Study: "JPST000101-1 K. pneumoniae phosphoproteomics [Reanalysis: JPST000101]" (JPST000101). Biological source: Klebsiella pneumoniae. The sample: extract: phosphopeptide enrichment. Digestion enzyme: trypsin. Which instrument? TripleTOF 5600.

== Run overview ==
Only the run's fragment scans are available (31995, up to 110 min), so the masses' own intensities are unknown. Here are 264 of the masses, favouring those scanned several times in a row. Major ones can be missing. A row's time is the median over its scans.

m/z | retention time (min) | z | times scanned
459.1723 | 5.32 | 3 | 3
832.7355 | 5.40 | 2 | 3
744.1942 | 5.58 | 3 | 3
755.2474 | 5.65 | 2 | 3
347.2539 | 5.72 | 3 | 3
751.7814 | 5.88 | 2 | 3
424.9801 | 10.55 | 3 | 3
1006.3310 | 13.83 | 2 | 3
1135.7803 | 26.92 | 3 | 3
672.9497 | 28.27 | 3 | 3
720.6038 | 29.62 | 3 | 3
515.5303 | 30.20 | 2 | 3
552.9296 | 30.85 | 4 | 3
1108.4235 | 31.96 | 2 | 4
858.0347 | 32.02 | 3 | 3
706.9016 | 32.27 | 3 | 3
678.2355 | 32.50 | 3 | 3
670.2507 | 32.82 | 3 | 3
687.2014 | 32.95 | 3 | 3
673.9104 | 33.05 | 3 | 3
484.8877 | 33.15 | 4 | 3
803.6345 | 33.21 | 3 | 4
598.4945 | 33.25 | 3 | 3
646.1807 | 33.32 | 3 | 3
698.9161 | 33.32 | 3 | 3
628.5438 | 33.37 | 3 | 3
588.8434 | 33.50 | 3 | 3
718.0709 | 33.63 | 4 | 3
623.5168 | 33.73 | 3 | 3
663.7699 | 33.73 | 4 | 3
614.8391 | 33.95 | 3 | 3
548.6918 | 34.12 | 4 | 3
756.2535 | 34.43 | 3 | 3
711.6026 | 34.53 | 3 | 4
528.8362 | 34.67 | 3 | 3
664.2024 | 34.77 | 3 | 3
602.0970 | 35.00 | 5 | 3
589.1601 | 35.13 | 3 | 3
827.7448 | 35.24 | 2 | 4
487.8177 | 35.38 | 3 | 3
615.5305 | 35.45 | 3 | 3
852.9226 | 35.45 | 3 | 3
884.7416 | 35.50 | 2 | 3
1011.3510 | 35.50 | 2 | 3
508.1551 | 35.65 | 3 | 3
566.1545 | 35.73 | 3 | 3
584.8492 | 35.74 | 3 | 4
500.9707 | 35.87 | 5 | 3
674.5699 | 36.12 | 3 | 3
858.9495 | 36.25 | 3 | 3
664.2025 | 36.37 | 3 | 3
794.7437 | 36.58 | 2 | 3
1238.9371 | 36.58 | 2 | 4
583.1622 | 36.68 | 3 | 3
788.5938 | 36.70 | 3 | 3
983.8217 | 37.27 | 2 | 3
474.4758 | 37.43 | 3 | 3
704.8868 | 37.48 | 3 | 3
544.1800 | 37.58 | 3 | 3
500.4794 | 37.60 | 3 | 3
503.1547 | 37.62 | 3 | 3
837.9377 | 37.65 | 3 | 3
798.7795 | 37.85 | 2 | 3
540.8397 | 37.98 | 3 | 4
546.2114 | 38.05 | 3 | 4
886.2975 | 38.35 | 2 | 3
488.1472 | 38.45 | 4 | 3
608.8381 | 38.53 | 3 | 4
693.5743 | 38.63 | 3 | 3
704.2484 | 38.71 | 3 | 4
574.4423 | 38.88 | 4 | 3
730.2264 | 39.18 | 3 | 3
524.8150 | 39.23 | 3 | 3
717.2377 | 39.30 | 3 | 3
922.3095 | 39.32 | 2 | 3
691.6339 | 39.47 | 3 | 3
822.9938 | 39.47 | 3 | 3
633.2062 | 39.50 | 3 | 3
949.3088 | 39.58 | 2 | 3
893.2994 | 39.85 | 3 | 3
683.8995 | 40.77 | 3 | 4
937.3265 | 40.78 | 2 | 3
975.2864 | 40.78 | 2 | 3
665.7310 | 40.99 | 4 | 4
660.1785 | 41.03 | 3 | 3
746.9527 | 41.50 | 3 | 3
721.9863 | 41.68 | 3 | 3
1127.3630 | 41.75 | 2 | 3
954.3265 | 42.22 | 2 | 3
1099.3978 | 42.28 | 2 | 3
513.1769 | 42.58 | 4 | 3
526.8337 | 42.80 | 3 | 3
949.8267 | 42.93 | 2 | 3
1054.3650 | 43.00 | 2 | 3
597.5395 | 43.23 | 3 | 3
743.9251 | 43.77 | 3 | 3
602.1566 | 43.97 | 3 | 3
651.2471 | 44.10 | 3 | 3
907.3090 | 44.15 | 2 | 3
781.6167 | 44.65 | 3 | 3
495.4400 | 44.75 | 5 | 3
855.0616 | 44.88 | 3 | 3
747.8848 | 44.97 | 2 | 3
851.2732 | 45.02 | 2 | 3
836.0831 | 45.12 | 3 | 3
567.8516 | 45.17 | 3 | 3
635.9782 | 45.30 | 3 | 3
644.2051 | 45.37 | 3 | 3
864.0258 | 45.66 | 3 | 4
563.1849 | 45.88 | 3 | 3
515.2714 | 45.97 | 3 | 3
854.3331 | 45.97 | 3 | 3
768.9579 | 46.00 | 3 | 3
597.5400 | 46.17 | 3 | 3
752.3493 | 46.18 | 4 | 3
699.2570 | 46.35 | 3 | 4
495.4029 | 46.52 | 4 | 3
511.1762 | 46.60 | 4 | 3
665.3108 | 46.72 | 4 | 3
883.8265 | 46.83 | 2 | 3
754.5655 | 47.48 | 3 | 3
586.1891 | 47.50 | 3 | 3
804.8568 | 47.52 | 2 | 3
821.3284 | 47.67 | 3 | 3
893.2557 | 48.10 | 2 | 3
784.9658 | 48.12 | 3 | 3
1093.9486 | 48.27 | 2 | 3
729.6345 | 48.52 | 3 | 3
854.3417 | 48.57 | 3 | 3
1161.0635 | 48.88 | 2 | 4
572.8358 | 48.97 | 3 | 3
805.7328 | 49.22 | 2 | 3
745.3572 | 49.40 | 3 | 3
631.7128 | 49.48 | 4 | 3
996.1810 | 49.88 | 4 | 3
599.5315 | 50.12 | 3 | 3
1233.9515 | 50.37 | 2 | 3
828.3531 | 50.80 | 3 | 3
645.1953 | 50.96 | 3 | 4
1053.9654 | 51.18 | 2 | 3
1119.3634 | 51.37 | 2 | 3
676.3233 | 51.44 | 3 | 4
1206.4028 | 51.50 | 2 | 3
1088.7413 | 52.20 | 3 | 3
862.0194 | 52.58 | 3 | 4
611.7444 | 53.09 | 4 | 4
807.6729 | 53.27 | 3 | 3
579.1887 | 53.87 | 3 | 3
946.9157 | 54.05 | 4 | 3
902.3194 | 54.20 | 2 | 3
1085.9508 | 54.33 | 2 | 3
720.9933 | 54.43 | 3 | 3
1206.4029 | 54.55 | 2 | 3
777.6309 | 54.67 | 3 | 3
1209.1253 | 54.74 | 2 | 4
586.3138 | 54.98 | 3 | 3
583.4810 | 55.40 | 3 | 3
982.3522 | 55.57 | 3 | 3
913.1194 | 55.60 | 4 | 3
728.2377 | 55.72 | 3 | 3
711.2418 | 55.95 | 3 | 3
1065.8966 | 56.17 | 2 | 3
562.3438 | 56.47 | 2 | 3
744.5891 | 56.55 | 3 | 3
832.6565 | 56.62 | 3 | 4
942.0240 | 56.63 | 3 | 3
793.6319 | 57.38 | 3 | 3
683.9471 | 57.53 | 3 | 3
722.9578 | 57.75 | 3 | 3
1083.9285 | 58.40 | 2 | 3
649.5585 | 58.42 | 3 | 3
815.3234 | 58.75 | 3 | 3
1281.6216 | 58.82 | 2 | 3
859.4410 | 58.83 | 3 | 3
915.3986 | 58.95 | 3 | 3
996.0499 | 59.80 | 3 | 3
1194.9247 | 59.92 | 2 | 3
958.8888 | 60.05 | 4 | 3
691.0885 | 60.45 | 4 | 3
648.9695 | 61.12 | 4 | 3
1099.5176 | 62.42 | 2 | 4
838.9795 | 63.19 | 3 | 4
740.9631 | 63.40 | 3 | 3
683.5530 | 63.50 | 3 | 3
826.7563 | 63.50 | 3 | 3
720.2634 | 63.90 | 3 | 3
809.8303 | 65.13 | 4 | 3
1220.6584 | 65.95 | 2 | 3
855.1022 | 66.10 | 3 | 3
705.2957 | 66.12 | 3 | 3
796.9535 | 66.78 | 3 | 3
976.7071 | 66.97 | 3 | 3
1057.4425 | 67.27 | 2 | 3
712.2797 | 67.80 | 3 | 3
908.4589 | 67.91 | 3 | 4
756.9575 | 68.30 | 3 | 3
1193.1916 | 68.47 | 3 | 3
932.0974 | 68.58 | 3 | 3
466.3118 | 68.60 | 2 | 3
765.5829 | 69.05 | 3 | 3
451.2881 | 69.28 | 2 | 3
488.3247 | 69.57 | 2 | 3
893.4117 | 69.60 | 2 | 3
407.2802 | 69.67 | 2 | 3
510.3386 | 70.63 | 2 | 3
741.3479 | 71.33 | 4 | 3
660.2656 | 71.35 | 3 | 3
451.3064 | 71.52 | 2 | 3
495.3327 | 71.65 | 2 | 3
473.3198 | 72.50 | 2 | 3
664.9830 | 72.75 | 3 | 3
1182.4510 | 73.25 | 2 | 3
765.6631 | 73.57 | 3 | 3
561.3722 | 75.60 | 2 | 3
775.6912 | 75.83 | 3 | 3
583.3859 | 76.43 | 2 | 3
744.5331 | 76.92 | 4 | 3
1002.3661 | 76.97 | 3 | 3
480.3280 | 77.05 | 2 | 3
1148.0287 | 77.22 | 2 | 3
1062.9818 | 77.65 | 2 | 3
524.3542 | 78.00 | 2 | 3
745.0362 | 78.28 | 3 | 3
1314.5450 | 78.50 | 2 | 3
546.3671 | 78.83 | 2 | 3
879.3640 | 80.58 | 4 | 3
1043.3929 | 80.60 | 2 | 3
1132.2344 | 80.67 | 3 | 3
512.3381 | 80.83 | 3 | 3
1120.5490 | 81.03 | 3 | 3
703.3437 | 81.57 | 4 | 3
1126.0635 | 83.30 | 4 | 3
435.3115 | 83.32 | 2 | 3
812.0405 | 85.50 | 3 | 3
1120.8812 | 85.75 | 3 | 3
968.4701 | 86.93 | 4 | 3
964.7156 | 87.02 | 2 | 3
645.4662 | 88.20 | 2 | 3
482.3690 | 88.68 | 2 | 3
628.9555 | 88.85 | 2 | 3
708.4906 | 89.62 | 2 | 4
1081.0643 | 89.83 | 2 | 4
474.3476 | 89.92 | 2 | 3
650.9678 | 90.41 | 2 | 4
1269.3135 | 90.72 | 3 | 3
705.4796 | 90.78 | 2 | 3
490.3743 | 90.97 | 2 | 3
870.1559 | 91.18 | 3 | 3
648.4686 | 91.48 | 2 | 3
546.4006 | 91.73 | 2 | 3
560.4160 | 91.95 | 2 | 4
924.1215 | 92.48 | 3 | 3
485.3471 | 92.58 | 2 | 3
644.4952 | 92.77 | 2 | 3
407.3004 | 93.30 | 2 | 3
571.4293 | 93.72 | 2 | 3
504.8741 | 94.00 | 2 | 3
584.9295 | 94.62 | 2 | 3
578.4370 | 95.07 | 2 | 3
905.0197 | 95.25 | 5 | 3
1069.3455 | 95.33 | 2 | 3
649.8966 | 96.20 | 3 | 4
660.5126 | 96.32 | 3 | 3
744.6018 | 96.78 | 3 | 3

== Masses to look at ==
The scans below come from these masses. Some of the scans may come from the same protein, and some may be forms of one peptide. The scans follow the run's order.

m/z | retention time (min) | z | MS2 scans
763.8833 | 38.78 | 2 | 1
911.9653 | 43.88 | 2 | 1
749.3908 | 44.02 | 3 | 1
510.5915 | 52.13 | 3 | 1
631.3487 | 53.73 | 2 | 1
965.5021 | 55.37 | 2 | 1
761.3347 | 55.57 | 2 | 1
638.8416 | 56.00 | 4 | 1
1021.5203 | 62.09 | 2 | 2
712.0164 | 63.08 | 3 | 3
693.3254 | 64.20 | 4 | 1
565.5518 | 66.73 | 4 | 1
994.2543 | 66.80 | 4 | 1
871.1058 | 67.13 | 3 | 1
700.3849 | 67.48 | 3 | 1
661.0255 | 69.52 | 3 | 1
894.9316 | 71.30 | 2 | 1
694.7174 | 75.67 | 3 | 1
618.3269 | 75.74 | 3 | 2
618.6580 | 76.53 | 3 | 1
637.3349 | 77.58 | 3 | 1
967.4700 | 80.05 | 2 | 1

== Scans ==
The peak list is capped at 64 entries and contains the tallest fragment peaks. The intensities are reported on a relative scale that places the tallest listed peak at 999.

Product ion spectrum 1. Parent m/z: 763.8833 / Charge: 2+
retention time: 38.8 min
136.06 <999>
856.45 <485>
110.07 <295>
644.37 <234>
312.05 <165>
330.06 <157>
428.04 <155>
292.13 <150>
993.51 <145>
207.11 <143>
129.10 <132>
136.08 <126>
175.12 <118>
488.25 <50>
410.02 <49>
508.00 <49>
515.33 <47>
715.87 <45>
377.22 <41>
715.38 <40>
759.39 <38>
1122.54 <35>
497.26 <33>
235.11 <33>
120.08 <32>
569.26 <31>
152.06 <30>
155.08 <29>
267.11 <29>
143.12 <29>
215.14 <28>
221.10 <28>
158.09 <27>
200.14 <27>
Assignment: AYGIEHPDEGVALR
Assignment confidence: 99%
Protein: Alkyl hydroperoxide reductase protein C22 (H7U16_08805, A0A7X1LMG2)
Assignments:
* 175.12 = y1
* 515.33 = y5
* 644.37 = y6
* 759.39 = y7
* 856.45 = y8
* 993.51 = y9
* 497.26 = y9++
* 1122.54 = y10
* 235.11 = b2
* 292.13 = b3
* 158.09 = y1-NH3
* 488.25 = y9-H2O++
* 207.11 = a2
* 267.11 = int EH
* 569.26 = int PDEGVA
* 110.07 = H immonium
* 136.08 = Y immonium

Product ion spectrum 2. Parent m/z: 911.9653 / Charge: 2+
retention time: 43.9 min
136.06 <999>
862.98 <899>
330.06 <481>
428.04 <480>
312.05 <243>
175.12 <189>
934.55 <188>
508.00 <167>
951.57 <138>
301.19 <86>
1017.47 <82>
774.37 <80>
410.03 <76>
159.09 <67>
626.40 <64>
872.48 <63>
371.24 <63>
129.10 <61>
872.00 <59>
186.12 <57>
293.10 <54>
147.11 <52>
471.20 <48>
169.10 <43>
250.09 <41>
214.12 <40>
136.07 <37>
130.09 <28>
Assignment: VGGS[Phospho]TYQVPVEVRPVR
Assignment confidence: 35%
Other candidates: VGGSTY[Phospho]QVPVEVRPVR - 30%; VGGST[Phospho]YQVPVEVRPVR - 20%
The site of the modification is ambiguous.
Protein: Small ribosomal subunit protein uS7 (rpsG, A6TEX9)
Assignments for the first candidate:
* 175.12 = y1
* 371.24 = y3
* 626.40 = y5
* 951.57 = y8
* 214.12 = b3
* 934.55 = y8-NH3
* 774.37 = b8-H3PO4
* 129.10 = a2
* 186.12 = a3
* 862.98 = parent-H3PO4++

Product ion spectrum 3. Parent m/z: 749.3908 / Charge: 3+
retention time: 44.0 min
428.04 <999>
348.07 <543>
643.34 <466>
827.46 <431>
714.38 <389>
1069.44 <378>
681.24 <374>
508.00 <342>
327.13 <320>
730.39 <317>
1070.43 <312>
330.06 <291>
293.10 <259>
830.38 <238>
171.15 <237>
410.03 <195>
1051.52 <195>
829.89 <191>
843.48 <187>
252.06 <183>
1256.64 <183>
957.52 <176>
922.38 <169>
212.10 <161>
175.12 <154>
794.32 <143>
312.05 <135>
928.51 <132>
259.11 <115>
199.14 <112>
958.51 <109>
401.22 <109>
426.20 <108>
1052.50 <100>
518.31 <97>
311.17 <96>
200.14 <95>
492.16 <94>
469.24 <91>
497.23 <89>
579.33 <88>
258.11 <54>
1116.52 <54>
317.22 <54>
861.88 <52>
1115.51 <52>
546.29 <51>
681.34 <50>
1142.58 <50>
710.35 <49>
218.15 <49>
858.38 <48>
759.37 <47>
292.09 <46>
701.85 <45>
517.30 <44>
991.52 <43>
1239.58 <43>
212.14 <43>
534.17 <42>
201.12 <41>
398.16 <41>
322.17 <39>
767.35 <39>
Assignment: VVYRPDINQGNYLAPNDVAK
Assignment confidence: 99%
Protein: Outer membrane protein assembly factor BamE (smpA, A0A2X3I159)
Assignments:
* 218.15 = y2
* 317.22 = y3
* 546.29 = y5
* 643.34 = y6
* 322.17 = y6++
* 714.38 = y7
* 827.46 = y8
* 199.14 = b2
* 518.31 = b4
* 730.39 = b6
* 843.48 = b7
* 957.52 = b8
* 1142.58 = b10
* 1256.64 = b11
* 710.35 = b12++
* 200.14 = y2-H2O
* 201.12 = y2-NH3
* 701.85 = b12-NH3++
* 171.15 = a2
* 327.13 = int PND
* 426.20 = int PNDV
* 497.23 = int PNDVA

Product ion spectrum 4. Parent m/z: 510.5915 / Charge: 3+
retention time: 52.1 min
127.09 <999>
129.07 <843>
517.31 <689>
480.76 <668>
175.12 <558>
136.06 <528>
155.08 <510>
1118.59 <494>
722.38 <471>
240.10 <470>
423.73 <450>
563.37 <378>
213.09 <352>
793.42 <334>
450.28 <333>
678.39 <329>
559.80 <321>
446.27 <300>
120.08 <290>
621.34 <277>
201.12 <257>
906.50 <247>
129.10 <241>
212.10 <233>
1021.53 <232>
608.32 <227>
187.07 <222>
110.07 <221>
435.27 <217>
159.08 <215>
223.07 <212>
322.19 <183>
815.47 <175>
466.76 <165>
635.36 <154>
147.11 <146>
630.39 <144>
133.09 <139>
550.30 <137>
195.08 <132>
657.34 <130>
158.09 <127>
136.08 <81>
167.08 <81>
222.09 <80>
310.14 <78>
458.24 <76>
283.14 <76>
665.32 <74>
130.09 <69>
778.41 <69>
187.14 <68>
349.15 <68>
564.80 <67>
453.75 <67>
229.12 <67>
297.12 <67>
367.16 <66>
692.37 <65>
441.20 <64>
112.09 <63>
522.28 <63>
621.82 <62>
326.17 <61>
Assignment: EQGPPDLDDIFRK
Assignment confidence: 99%
Protein: Protein HflK (hflK, A0A377WBQ6)
Assignments:
* 147.11 = y1
* 450.28 = y3
* 563.37 = y4
* 678.39 = y5
* 793.42 = y6
* 906.50 = y7
* 453.75 = y7++
* 1021.53 = y8
* 1118.59 = y9
* 559.80 = y9++
* 608.32 = y10++
* 129.10 = y1-H2O
* 130.09 = y1-NH3
* 240.10 = b2-H2O
* 297.12 = b3-H2O
* 283.14 = int QGP
* 310.14 = int PPD
* 326.17 = int PDL
* 367.16 = int GPPD
* 441.20 = int PDLD
* 112.09 = R-NH3 immonium
* 120.08 = F immonium

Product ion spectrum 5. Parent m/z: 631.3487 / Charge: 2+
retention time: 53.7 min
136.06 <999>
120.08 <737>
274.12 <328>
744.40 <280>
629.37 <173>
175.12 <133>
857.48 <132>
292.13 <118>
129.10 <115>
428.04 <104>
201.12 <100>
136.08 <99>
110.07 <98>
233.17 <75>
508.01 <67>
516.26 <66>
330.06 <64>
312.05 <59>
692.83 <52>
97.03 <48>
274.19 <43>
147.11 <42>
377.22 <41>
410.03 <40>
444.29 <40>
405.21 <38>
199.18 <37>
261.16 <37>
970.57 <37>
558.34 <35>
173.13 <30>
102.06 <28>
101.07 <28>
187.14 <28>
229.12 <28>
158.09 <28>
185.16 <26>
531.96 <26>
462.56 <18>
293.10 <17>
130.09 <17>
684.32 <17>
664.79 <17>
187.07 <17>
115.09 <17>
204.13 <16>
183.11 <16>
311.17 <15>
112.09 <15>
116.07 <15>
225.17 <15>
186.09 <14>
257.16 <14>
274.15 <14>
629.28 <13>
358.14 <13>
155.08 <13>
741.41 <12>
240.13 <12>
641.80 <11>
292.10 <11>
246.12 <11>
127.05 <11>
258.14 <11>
Assignment: GSFLIDANGIVR
Assignment confidence: 99%
Protein: Alkyl hydroperoxide reductase protein C22 (H7U16_08805, A0A7X1LMG2)
Assignments:
* 175.12 = y1
* 274.19 = y2
* 444.29 = y4
* 558.34 = y5
* 629.37 = y6
* 744.40 = y7
* 857.48 = y8
* 970.57 = y9
* 292.13 = b3
* 405.21 = b4
* 158.09 = y1-NH3
* 257.16 = y2-NH3
* 127.05 = b2-H2O
* 274.12 = b3-H2O
* 377.22 = a4
* 186.09 = int AN
* 187.07 = int DA
* 201.12 = int ID-CO
* 229.12 = int ID
* 233.17 = int FL-CO
* 261.16 = int FL
* 358.14 = int DANG
* 112.09 = R-NH3 immonium
* 120.08 = F immonium

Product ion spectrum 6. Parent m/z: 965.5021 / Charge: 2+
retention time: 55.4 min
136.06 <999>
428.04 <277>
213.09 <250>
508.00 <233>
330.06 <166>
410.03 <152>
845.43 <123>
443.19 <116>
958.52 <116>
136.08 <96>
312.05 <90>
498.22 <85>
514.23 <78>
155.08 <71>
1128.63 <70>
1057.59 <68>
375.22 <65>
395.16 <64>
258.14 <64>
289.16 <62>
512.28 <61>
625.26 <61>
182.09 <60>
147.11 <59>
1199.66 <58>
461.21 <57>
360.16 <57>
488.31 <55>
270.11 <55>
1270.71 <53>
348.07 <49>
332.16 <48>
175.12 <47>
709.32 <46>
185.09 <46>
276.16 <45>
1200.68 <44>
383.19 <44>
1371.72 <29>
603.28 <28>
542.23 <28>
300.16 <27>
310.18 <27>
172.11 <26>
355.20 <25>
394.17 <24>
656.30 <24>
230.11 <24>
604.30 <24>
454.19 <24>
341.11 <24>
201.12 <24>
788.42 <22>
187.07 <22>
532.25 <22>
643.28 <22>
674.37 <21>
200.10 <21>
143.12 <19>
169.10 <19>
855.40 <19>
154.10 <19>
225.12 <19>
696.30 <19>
Assignment: QAPDFTAAAVLGNGEIVEK
Assignment confidence: 99%
Protein: Alkyl hydroperoxide reductase protein C22 (H7U16_08805, A0A7X1LMG2)
Assignments:
* 147.11 = y1
* 276.16 = y2
* 375.22 = y3
* 488.31 = y4
* 674.37 = y6
* 788.42 = y7
* 845.43 = y8
* 958.52 = y9
* 1057.59 = y10
* 1128.63 = y11
* 1199.66 = y12
* 1270.71 = y13
* 200.10 = b2
* 258.14 = y2-H2O
* 182.09 = b2-H2O
* 394.17 = b4-H2O
* 395.16 = b4-NH3
* 542.23 = b5-NH3
* 643.28 = b6-NH3
* 855.40 = b9-H2O
* 172.11 = a2
* 300.16 = int GEI
* 360.16 = int PDF
* 461.21 = int PDFT
* 603.28 = int PDFTAA

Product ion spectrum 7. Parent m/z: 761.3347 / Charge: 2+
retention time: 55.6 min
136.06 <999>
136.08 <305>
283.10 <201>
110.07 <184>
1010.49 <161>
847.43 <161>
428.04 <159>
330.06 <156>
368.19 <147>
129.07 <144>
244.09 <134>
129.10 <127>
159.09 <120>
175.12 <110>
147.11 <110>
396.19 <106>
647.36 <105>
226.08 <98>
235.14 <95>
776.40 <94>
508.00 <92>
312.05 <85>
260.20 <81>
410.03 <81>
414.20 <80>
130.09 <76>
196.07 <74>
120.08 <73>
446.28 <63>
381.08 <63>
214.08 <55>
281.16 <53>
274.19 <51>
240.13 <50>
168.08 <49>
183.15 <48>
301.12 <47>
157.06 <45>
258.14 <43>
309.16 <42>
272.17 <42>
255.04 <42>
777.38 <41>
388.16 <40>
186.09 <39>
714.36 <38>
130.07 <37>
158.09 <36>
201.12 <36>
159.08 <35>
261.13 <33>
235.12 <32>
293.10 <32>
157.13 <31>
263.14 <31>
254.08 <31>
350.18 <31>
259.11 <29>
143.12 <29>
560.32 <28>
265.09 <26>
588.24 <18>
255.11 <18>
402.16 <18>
Assignment: SS[Phospho]SGLYAESNWLK
Assignment confidence: 70%
Other candidates: S[Phospho]SSGLYAESNWLK - 25%
The site of the modification is ambiguous.
Protein: Exported protein (FME62_13690, A0A330VXP7)
Assignments for the first candidate:
* 147.11 = y1
* 260.20 = y2
* 446.28 = y3
* 560.32 = y4
* 647.36 = y5
* 776.40 = y6
* 847.43 = y7
* 1010.49 = y8
* 255.04 = b2
* 129.10 = y1-H2O
* 130.09 = y1-NH3
* 157.06 = b2-H3PO4
* 244.09 = b3-H3PO4
* 301.12 = b4-H3PO4
* 381.08 = b4-H2O
* 414.20 = b5-H3PO4
* 240.13 = int SGL-H2O
* 258.14 = int SGL
* 388.16 = int SNW
* 402.16 = int AESN
* 136.08 = Y immonium
* 159.09 = W immonium

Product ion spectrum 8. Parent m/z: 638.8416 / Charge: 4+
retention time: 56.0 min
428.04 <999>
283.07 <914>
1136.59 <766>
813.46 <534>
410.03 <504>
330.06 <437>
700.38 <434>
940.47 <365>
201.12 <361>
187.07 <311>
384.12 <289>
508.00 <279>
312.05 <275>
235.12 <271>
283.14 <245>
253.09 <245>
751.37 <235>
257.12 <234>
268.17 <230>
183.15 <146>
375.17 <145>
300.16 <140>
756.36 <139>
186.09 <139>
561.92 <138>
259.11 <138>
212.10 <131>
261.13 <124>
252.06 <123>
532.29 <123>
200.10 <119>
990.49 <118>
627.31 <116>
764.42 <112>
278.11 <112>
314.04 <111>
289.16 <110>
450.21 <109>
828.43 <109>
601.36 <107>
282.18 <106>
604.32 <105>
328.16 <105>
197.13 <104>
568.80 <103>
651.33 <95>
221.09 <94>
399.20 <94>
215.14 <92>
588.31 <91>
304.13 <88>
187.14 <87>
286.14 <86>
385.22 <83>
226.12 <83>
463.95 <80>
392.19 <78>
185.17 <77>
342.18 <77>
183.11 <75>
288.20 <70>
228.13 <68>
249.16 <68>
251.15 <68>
Assignment: AANKFPAIIYGGAAAPVAIELDHDK
Assignment confidence: 99%
Protein: Large ribosomal subunit protein bL25 (rplY, A6TBR5)
Assignments:
* 399.20 = y3
* 200.10 = y3++
* 627.31 = y5
* 756.36 = y6
* 940.47 = y8
* 1136.59 = y10
* 568.80 = y10++
* 604.32 = y11++
* 257.12 = b3
* 385.22 = b4
* 532.29 = b5
* 700.38 = b7
* 813.46 = b8
* 764.42 = b23+++
* 342.18 = b7-NH3++
* 186.09 = int GGA
* 268.17 = int APV
* 278.11 = int YGG
* 282.18 = int PAI

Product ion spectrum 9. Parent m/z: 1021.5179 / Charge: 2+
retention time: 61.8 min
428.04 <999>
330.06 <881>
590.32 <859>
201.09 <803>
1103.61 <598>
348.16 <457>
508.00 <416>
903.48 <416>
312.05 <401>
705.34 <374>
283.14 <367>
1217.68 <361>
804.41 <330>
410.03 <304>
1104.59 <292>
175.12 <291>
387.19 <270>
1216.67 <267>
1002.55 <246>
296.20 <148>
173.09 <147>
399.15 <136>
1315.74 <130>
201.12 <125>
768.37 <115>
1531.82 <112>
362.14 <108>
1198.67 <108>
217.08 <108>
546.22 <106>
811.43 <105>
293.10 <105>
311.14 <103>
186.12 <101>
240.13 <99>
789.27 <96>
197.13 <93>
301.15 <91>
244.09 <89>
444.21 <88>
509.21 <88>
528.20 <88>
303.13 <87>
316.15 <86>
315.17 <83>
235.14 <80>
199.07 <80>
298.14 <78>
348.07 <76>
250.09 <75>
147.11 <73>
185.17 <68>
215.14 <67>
Assignment: AEFYSEVLTVVVDGKEEK
Assignment confidence: 99%
Protein: Large ribosomal subunit protein bL25 (rplY, A6TBR5)
Assignments:
* 147.11 = y1
* 590.32 = y5
* 705.34 = y6
* 804.41 = y7
* 903.48 = y8
* 1002.55 = y9
* 1103.61 = y10
* 1216.67 = y11
* 1315.74 = y12
* 1531.82 = y14
* 201.09 = b2
* 348.16 = b3
* 387.19 = y3-H2O
* 1198.67 = y11-H2O
* 173.09 = a2
* 186.12 = int GK
* 197.13 = int LT-H2O
* 199.07 = int SE-H2O
* 201.12 = int TV
* 215.14 = int LT
* 217.08 = int SE
* 283.14 = int FY-CO
* 298.14 = int SEV-H2O
* 301.15 = int DGK
* 311.14 = int FY
* 315.17 = int GKE
* 316.15 = int SEV
* 444.21 = int GKEE
* 1217.68 = y11 isotope

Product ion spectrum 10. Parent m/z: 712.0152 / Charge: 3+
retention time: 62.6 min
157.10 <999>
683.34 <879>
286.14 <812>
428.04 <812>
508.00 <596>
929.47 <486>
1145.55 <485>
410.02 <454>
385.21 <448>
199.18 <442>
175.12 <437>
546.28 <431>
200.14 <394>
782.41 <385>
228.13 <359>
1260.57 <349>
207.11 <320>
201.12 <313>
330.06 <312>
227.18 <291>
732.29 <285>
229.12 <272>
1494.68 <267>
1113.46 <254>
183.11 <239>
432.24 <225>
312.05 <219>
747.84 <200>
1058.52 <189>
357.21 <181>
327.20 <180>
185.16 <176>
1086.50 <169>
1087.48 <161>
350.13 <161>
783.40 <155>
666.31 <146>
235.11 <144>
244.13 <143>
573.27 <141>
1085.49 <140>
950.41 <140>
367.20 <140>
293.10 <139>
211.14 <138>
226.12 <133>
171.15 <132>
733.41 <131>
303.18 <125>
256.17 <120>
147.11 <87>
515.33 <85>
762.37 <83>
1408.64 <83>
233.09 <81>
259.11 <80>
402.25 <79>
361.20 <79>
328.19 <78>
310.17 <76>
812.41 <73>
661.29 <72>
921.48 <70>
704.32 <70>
Assignment: GVEVVGVSFDSEFVHNAWR
Assignment confidence: 99%
Protein: Alkyl hydroperoxide reductase protein C22 (H7U16_08805, A0A7X1LMG2)
Assignments:
* 175.12 = y1
* 361.20 = y2
* 432.24 = y3
* 546.28 = y4
* 683.34 = y5
* 782.41 = y6
* 929.47 = y7
* 1058.52 = y8
* 1145.55 = y9
* 573.27 = y9++
* 1260.57 = y10
* 704.32 = y11++
* 1494.68 = y12
* 747.84 = y12++
* 157.10 = b2
* 286.14 = b3
* 385.21 = b4
* 666.31 = y5-NH3
* 367.20 = b4-H2O
* 357.21 = a4
* 201.12 = int VE-CO
* 207.11 = int SF-CO
* 226.12 = int GVS-H2O
* 229.12 = int VE
* 235.11 = int SF
* 244.13 = int GVS
* 256.17 = int VVG
* 310.17 = int VEV-H2O
* 328.19 = int VEV
* 350.13 = int SFD

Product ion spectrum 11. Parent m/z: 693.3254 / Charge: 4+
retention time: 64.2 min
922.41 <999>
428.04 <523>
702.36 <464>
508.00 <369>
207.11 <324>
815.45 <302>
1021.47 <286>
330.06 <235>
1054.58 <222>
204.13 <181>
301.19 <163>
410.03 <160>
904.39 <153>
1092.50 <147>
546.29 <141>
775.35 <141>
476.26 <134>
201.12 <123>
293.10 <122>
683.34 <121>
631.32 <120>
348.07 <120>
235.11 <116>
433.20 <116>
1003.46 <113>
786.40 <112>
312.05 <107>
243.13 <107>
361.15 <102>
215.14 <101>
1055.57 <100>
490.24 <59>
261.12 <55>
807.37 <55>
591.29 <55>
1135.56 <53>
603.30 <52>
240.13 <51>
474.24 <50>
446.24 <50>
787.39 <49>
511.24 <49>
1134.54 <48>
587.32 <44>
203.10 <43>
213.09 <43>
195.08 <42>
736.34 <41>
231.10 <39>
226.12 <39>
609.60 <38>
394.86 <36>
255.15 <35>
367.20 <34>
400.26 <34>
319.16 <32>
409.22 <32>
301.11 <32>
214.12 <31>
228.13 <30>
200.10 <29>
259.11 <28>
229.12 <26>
Assignment: DAFRPYGDVIETEGQDFFHINDGK
Assignment confidence: 90%
Protein: Ureidoglycolate lyase (allA, Q765S1)
Assignments:
* 204.13 = y2
* 319.16 = y3
* 433.20 = y4
* 546.29 = y5
* 683.34 = y6
* 1092.50 = y9
* 490.24 = b4
* 807.37 = b7
* 922.41 = b8
* 1021.47 = b9
* 511.24 = b9++
* 1134.54 = b10
* 904.39 = b8-H2O
* 1003.46 = b9-H2O
* 301.11 = int GQD
* 1135.56 = b10 isotope

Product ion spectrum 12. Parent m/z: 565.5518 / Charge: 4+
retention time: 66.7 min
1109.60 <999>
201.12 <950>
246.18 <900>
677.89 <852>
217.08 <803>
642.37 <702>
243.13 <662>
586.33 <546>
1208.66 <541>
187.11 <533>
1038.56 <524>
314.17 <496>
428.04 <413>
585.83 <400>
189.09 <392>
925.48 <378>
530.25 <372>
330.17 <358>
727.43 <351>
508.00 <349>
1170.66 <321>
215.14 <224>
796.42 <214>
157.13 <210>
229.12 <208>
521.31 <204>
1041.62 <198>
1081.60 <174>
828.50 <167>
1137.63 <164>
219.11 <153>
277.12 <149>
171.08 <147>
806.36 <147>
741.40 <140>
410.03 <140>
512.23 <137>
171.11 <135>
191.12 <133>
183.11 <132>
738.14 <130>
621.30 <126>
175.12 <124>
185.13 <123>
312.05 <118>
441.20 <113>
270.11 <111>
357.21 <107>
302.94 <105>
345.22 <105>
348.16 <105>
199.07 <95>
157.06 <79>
Assignment: SELEAFEVALENVRPTVEVK
Assignment confidence: 99%
Protein: a variant or close relative of Small ribosomal subunit protein uS7 (rpsG, A6TEX9)
Assignments:
* 246.18 = y2
* 828.50 = y7
* 1041.62 = y9
* 521.31 = y9++
* 1170.66 = y10
* 585.83 = y10++
* 642.37 = y11++
* 677.89 = y12++
* 727.43 = y13++
* 217.08 = b2
* 330.17 = b3
* 530.25 = b5
* 806.36 = b7
* 357.21 = y3-H2O
* 199.07 = b2-H2O
* 441.20 = b4-H2O
* 512.23 = b5-H2O
* 189.09 = a2
* 157.13 = int AL-CO
* 171.11 = int VA
* 183.11 = int TV-H2O
* 185.13 = int AL
* 191.12 = int AF-CO
* 201.12 = int TV
* 215.14 = int EL-CO
* 219.11 = int AF
* 229.12 = int EV
* 243.13 = int EL
* 277.12 = int FE
* 314.17 = int LEA
* 348.16 = int EAF
* 586.33 = y10++ isotope

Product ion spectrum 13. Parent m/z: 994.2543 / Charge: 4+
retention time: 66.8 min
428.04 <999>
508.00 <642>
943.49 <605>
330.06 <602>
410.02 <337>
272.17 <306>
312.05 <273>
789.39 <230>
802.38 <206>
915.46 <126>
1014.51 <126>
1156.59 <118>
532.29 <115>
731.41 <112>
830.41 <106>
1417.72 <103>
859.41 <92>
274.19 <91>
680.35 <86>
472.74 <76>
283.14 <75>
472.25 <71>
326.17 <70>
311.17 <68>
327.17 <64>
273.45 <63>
Assignment: KGDNGVAFPVGGGVNVALTDSIHVFGEGYVAPDGLNNSVK at M+3
Assignment confidence: 40%
Other candidates: KGDNGVAFPVGGGVN[Deamidated]VALTDSIHVFGEGYVAPDGLNNSVK at M+2 - 20%
Deamidation and a 13C precursor both add about 1 Da.
Protein: Exported protein (FME62_13690, A0A330VXP7), if the peptide is right
Assignments for the first candidate:
* 731.41 = y7
* 943.49 = y9
* 472.25 = y9++
* 1014.51 = y10
* 789.39 = b8
* 1156.59 = b13
* 283.14 = b3-H2O
* 311.17 = int PVGG

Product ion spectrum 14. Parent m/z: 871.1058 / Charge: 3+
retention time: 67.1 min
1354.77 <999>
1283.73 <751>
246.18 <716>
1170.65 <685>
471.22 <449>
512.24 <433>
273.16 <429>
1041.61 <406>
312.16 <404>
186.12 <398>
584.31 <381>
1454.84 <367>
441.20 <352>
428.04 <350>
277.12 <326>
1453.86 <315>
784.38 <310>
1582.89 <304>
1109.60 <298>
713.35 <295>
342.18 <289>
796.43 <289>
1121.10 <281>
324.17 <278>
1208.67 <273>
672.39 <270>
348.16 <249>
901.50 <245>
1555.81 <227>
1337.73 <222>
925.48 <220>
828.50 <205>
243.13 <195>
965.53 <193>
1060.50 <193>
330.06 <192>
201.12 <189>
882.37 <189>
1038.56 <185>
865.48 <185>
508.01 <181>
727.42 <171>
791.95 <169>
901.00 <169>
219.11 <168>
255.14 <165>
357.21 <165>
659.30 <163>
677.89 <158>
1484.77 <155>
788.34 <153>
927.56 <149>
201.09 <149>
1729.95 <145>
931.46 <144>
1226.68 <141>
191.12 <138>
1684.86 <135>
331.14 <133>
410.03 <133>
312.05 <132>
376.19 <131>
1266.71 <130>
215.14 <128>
Compared with scan 12, this peptide measures about 352.12 Da heavier. Recurring here: scan 12's y2, y7, y9, y10, y12++ and y13++. Moved by the same mass: that scan's b5 to 882.37 (b8 here).
Assignment: SGKS[Phospho]ELEAFEVALENVRPTVEVK
Assignment confidence: 98%
Protein: a variant or close relative of Small ribosomal subunit protein uS7 (rpsG, A6TEX9)
Assignments:
* 246.18 = y2
* 672.39 = y6
* 828.50 = y7
* 927.56 = y8
* 1041.61 = y9
* 1170.65 = y10
* 1283.73 = y11
* 1354.77 = y12
* 677.89 = y12++
* 1453.86 = y13
* 727.42 = y13++
* 1582.89 = y14
* 791.95 = y14++
* 1729.95 = y15
* 865.48 = y15++
* 901.00 = y16++
* 965.53 = y17++
* 273.16 = b3
* 882.37 = b8
* 357.21 = y3-H2O
* 1266.71 = y11-NH3
* 1337.73 = y12-NH3
* 1121.10 = y20-H3PO4++
* 255.14 = b3-H2O
* 342.18 = b4-H3PO4
* 471.22 = b5-H3PO4
* 584.31 = b6-H3PO4
* 713.35 = b7-H3PO4
* 784.38 = b8-H3PO4
* 931.46 = b9-H3PO4
* 1060.50 = b10-H3PO4
* 186.12 = int GK
* 191.12 = int AF-CO
* 201.09 = int EA
* 201.12 = int TV
* 215.14 = int EL-CO
* 219.11 = int AF
* 243.13 = int EL
* 277.12 = int FE
* 348.16 = int EAF
* 376.19 = int FEV
* 901.50 = y16++ isotope

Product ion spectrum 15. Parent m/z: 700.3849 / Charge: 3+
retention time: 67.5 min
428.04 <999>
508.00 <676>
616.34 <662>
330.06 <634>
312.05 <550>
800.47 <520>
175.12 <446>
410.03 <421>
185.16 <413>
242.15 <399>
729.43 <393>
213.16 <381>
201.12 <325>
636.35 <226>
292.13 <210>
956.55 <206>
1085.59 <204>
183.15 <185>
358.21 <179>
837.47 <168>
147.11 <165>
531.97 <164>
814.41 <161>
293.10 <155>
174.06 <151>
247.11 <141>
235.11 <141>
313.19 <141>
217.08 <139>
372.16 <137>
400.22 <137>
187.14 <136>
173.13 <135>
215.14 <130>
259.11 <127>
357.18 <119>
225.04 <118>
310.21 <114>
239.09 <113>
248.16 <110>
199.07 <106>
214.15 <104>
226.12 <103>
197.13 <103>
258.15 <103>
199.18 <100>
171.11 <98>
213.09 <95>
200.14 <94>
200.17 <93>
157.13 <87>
Assignment: QLIQAALQM[Oxidation]EGVALGAALER at M+1
Assignment confidence: 90%
Protein: 4-hydroxy-tetrahydrodipicolinate reductase (dapB, P45415)
Assignments:
* 175.12 = y1
* 616.34 = y6
* 729.43 = y7
* 800.47 = y8
* 956.55 = y10
* 1085.59 = y11
* 242.15 = b2
* 400.22 = y3-NH3
* 214.15 = a2
* 313.19 = int IQA
* 357.18 = int EGVA

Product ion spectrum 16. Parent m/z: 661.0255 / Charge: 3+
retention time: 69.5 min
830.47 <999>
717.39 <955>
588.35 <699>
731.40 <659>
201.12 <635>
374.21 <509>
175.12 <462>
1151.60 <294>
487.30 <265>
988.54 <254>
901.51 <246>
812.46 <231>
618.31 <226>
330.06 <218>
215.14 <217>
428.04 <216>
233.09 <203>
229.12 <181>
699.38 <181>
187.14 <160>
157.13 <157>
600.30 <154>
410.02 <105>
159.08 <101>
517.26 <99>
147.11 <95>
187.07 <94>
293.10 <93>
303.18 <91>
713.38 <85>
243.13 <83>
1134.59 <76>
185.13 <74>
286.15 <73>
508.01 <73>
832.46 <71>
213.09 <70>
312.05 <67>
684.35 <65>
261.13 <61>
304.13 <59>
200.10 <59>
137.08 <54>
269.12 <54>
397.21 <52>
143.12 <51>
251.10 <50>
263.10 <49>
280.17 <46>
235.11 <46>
Assignment: KSTAETIVYSALETLAQR
Assignment confidence: 99%
Protein: Small ribosomal subunit protein uS7 (rpsG, A6TEX9)
Assignments:
* 175.12 = y1
* 303.18 = y2
* 374.21 = y3
* 487.30 = y4
* 588.35 = y5
* 717.39 = y6
* 901.51 = y8
* 988.54 = y9
* 517.26 = b5
* 618.31 = b6
* 731.40 = b7
* 830.47 = b8
* 1151.60 = b11
* 286.15 = y2-NH3
* 699.38 = y6-H2O
* 1134.59 = y10-NH3
* 600.30 = b6-H2O
* 713.38 = b7-H2O
* 812.46 = b8-H2O
* 157.13 = int AL-CO
* 159.08 = int SA
* 185.13 = int AL
* 187.14 = int TI-CO
* 200.10 = int AQ
* 215.14 = int TI
* 233.09 = int YS-H2O
* 243.13 = int LE
* 251.10 = int YS

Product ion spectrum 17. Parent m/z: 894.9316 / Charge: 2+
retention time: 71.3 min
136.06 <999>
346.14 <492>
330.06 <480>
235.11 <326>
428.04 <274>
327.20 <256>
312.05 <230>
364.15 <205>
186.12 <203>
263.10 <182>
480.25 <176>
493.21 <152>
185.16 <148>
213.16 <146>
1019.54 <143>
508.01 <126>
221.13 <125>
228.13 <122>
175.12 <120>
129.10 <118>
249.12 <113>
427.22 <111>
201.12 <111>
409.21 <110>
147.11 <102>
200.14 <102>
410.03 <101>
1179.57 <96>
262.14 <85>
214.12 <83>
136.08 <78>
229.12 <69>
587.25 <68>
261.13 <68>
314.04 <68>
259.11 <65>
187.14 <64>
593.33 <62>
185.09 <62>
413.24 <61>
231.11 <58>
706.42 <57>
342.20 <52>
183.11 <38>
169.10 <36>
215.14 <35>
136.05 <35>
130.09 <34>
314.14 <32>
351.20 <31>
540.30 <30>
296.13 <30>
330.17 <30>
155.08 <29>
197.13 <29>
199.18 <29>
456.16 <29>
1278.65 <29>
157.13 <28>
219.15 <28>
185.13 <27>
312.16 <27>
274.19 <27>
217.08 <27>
Assignment: DFTFVC[Carbamidomethyl]PSELIAFDK
Assignment confidence: 99%
Protein: Alkyl hydroperoxide reductase protein C22 (H7U16_08805, A0A7X1LMG2)
Assignments:
* 147.11 = y1
* 262.14 = y2
* 409.21 = y3
* 480.25 = y4
* 593.33 = y5
* 706.42 = y6
* 1019.54 = y9
* 1179.57 = y10
* 1278.65 = y11
* 263.10 = b2
* 364.15 = b3
* 129.10 = y1-H2O
* 130.09 = y1-NH3
* 346.14 = b3-H2O
* 493.21 = b4-H2O
* 235.11 = a2
* 296.13 = int PSE-H2O
* 314.14 = int PSE
* 427.22 = int PSEL
* 540.30 = int PSELI

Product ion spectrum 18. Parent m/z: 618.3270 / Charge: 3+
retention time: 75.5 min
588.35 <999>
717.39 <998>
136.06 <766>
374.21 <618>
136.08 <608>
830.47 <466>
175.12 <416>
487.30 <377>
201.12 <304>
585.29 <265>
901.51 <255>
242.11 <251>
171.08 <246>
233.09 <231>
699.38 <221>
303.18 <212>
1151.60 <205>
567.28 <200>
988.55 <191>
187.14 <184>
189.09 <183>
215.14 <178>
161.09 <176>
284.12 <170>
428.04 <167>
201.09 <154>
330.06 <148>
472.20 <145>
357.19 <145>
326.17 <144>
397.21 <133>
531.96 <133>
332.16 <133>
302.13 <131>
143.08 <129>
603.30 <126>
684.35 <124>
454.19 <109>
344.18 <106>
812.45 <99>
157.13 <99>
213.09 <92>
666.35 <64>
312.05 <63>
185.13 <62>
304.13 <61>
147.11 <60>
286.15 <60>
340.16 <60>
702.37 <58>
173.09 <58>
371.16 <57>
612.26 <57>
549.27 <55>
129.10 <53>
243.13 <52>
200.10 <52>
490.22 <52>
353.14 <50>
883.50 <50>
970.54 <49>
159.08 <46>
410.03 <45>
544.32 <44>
Relative to scan 16, this peptide measures about 128.10 Da lighter. Shared peaks include scan 16's y1, y2, y3, y4, y5, y6, y8 and y9. Moved by the same mass: scan 16's b6 to 490.22 (b5 here), b7 to 603.30 (b6 here), b8 to 702.37 (b7 here).
Assignment: STAETIVYSALETLAQR
Assignment confidence: 99%
Protein: Small ribosomal subunit protein uS7 (rpsG, A6TEX9)
Assignments:
* 175.12 = y1
* 303.18 = y2
* 374.21 = y3
* 487.30 = y4
* 588.35 = y5
* 717.39 = y6
* 830.47 = y7
* 901.51 = y8
* 988.55 = y9
* 1151.60 = y10
* 189.09 = b2
* 490.22 = b5
* 603.30 = b6
* 702.37 = b7
* 286.15 = y2-NH3
* 357.19 = y3-NH3
* 699.38 = y6-H2O
* 812.45 = y7-H2O
* 883.50 = y8-H2O
* 171.08 = b2-H2O
* 242.11 = b3-H2O
* 371.16 = b4-H2O
* 472.20 = b5-H2O
* 585.29 = b6-H2O
* 684.35 = b7-H2O
* 161.09 = a2
* 157.13 = int AL-CO
* 159.08 = int SA
* 173.09 = int TA
* 185.13 = int AL
* 187.14 = int TI-CO
* 200.10 = int AQ
* 201.09 = int AE
* 215.14 = int TI
* 243.13 = int LE
* 284.12 = int TAE-H2O
* 302.13 = int TAE
* 326.17 = int ETI-H2O
* 344.18 = int ETI
* 136.08 = Y immonium

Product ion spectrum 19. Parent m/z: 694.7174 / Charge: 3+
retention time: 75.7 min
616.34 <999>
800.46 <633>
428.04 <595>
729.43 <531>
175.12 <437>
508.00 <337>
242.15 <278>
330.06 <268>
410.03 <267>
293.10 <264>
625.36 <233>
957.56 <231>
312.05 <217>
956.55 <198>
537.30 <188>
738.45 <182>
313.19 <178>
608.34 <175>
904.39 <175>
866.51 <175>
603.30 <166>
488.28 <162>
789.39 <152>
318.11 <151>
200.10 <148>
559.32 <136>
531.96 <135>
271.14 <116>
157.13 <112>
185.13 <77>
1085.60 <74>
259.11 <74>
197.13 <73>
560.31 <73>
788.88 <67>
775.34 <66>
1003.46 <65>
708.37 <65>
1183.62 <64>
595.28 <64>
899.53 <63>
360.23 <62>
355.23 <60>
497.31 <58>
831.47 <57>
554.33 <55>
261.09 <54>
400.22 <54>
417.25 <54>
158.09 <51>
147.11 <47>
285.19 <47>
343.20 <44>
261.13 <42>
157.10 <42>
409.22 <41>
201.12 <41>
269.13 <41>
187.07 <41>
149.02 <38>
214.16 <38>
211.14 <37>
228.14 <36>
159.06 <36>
Assignment: QLIQAALQMEGVALGAALER
Assignment confidence: 99%
Protein: 4-hydroxy-tetrahydrodipicolinate reductase (dapB, P45415)
Assignments:
* 175.12 = y1
* 417.25 = y3
* 488.28 = y4
* 559.32 = y5
* 616.34 = y6
* 729.43 = y7
* 800.46 = y8
* 899.53 = y9
* 956.55 = y10
* 1085.60 = y11
* 242.15 = b2
* 355.23 = b3
* 554.33 = b5
* 625.36 = b6
* 738.45 = b7
* 866.51 = b8
* 1183.62 = b11
* 158.09 = y1-NH3
* 400.22 = y3-NH3
* 537.30 = b5-NH3
* 608.34 = b6-NH3
* 214.16 = a2
* 157.10 = int GV
* 157.13 = int AL-CO
* 185.13 = int AL
* 187.07 = int EG
* 200.10 = int QA
* 228.14 = int GVA
* 261.09 = int ME
* 271.14 = int QAA
* 313.19 = int IQA
* 318.11 = int MEG
* 957.56 = y10 isotope

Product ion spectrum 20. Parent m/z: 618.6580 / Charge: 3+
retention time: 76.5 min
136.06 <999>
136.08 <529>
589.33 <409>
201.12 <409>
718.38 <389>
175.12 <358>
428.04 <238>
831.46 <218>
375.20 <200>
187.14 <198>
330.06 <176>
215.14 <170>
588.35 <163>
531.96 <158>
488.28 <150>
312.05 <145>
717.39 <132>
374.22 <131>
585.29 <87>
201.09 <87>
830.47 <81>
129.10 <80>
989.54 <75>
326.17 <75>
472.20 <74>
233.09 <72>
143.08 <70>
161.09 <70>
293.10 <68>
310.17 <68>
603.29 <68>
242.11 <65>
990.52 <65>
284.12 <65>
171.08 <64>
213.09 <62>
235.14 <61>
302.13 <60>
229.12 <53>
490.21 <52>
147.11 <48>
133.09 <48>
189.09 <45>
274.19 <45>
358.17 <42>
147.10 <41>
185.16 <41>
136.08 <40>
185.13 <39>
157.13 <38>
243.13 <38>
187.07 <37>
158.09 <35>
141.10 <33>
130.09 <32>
Compared with scan 18, the neutral mass is about 0.99 Da heavier. Recurring here: that scan's b2, b5, b6 and y1. Moved by the same mass: scan 18's y3 to 375.20, y5 to 589.33, y6 to 718.38, y7 to 831.46, y9 to 989.54.
Assignment: STAETIVYSALETLAQ[Deamidated]R
Assignment confidence: 98%
Protein: Small ribosomal subunit protein uS7 (rpsG, A6TEX9)
Assignments:
* 175.12 = y1
* 375.20 = y3
* 488.28 = y4
* 589.33 = y5
* 718.38 = y6
* 831.46 = y7
* 989.54 = y9
* 189.09 = b2
* 490.21 = b5
* 603.29 = b6
* 158.09 = y1-NH3
* 358.17 = y3-NH3
* 171.08 = b2-H2O
* 242.11 = b3-H2O
* 472.20 = b5-H2O
* 585.29 = b6-H2O
* 161.09 = a2
* 157.13 = int AL-CO
* 185.13 = int AL
* 187.14 = int TI-CO
* 201.09 = int AE
* 215.14 = int TI
* 243.13 = int LE
* 136.08 = Y immonium

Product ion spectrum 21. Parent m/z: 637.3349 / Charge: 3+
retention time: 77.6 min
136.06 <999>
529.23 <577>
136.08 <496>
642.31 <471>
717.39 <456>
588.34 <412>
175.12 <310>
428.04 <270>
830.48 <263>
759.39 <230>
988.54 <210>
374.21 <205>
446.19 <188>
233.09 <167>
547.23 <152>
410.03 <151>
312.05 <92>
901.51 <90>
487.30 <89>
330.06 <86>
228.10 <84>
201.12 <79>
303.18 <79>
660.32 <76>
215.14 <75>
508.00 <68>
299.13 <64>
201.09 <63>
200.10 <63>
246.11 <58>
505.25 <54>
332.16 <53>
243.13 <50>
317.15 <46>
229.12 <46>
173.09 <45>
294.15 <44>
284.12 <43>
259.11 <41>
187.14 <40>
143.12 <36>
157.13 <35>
Relative to scan 18, the neutral mass is about 57.02 Da heavier. Recurring here: scan 18's y2, y3, y4, y5, y6, y7, y8 and y9. Moved by the same mass: scan 18's b2 to 246.11, b5 to 547.23, b6 to 660.32, b7 to 759.39.
Assignment: [Carbamidomethyl]-STAETIVYSALETLAQR
Assignment confidence: 75%
Protein: Small ribosomal subunit protein uS7 (rpsG, A6TEX9), if the peptide is right
Assignments:
* 175.12 = y1
* 303.18 = y2
* 374.21 = y3
* 487.30 = y4
* 588.34 = y5
* 717.39 = y6
* 830.48 = y7
* 901.51 = y8
* 988.54 = y9
* 246.11 = b2
* 317.15 = b3
* 446.19 = b4
* 547.23 = b5
* 660.32 = b6
* 759.39 = b7
* 228.10 = b2-H2O
* 299.13 = b3-H2O
* 529.23 = b5-H2O
* 642.31 = b6-H2O
* 173.09 = int TA
* 187.14 = int TI-CO
* 200.10 = int AQ
* 201.09 = int AE
* 215.14 = int TI
* 243.13 = int LE
* 136.08 = Y immonium

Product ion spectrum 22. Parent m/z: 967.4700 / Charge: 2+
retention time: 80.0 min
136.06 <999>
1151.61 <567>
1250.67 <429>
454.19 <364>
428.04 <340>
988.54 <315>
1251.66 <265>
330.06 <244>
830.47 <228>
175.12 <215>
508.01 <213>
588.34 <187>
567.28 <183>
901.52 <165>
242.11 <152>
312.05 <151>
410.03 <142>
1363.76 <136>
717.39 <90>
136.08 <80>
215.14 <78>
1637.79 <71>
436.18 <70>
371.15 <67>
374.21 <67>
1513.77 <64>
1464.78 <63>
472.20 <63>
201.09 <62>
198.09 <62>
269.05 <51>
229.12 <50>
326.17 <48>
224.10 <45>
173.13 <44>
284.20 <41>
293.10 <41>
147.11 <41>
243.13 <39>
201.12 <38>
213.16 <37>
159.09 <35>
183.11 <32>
Assignment: S[Phospho]TAETIVYSALETLAQR at M+1
Assignment confidence: 75%
Other candidates: ST[Phospho]AETIVYSALETLAQR at M+1 - 20%
The site of the modification is ambiguous.
Protein: Small ribosomal subunit protein uS7 (rpsG, A6TEX9)
Assignments for the first candidate:
* 175.12 = y1
* 374.21 = y3
* 588.34 = y5
* 717.39 = y6
* 830.47 = y7
* 901.52 = y8
* 988.54 = y9
* 1151.61 = y10
* 1250.67 = y11
* 1363.76 = y12
* 269.05 = b2
* 242.11 = b3-H3PO4
* 371.15 = b4-H3PO4
* 472.20 = b5-H3PO4
* 201.09 = int AE
* 213.16 = int IV
* 215.14 = int TI
* 243.13 = int LE
* 136.08 = Y immonium

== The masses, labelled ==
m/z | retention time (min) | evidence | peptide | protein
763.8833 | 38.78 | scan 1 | AYGIEHPDEGVALR | Alkyl hydroperoxide reductase protein C22 (A0A7X1LMG2)
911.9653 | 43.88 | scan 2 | VGGS[Phospho]TYQVPVEVRPVR (site uncertain) | rpsG
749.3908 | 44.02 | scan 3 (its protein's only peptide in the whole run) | VVYRPDINQGNYLAPNDVAK | smpA (rests on one peptide)
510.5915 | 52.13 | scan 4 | EQGPPDLDDIFRK | hflK
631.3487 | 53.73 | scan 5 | GSFLIDANGIVR | Alkyl hydroperoxide reductase protein C22 (A0A7X1LMG2)
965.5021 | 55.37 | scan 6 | QAPDFTAAAVLGNGEIVEK | Alkyl hydroperoxide reductase protein C22 (A0A7X1LMG2)
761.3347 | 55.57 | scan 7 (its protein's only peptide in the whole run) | SS[Phospho]SGLYAESNWLK (site uncertain) | Exported protein (A0A330VXP7) (rests on one peptide)
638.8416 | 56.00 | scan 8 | AANKFPAIIYGGAAAPVAIELDHDK | rplY
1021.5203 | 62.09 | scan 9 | AEFYSEVLTVVVDGKEEK | rplY
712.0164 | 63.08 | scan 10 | GVEVVGVSFDSEFVHNAWR | Alkyl hydroperoxide reductase protein C22 (A0A7X1LMG2)
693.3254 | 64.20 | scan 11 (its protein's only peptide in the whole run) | DAFRPYGDVIETEGQDFFHINDGK | allA (rests on one peptide)
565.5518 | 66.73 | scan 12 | SELEAFEVALENVRPTVEVK | a variant or close relative of rpsG
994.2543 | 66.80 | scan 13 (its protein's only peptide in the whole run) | KGDNGVAFPVGGGVNVALTDSIHVFGEGYVAPDGLNNSVK at M+3 (only a guess) | Exported protein (A0A330VXP7), if the peptide is right (rests on one peptide)
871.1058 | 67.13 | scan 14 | SGKS[Phospho]ELEAFEVALENVRPTVEVK | a variant or close relative of rpsG
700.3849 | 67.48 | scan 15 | QLIQAALQM[Oxidation]EGVALGAALER at M+1 | dapB
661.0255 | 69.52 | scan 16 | KSTAETIVYSALETLAQR | rpsG
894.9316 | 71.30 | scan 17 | DFTFVC[Carbamidomethyl]PSELIAFDK | Alkyl hydroperoxide reductase protein C22 (A0A7X1LMG2)
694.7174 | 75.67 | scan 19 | QLIQAALQMEGVALGAALER | dapB
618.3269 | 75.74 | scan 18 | STAETIVYSALETLAQR | rpsG
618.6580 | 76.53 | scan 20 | STAETIVYSALETLAQ[Deamidated]R | rpsG
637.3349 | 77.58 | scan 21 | [Carbamidomethyl]-STAETIVYSALETLAQR (uncertain) | rpsG, if the peptide is right
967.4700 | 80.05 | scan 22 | S[Phospho]TAETIVYSALETLAQR at M+1 (site uncertain) | rpsG

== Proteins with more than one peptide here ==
- Scans 1, 5, 6, 10 and 17: 5 peptides of Alkyl hydroperoxide reductase protein C22 (H7U16_08805, A0A7X1LMG2). These scans cover residues 7-25, 45-59, 68-86 and 113-138 of its 200 residues.
- Scans 2, 12, 14, 16, 18, 20 and 22: 5 peptides of Small ribosomal subunit protein uS7 (rpsG, A6TEX9) or of its close relatives. Scan 21 may belong here too.
- Scans 8 and 9: 2 peptides of Large ribosomal subunit protein bL25 (rplY, A6TBR5). These scans cover residues 22-46 and 54-71 of its 94 residues.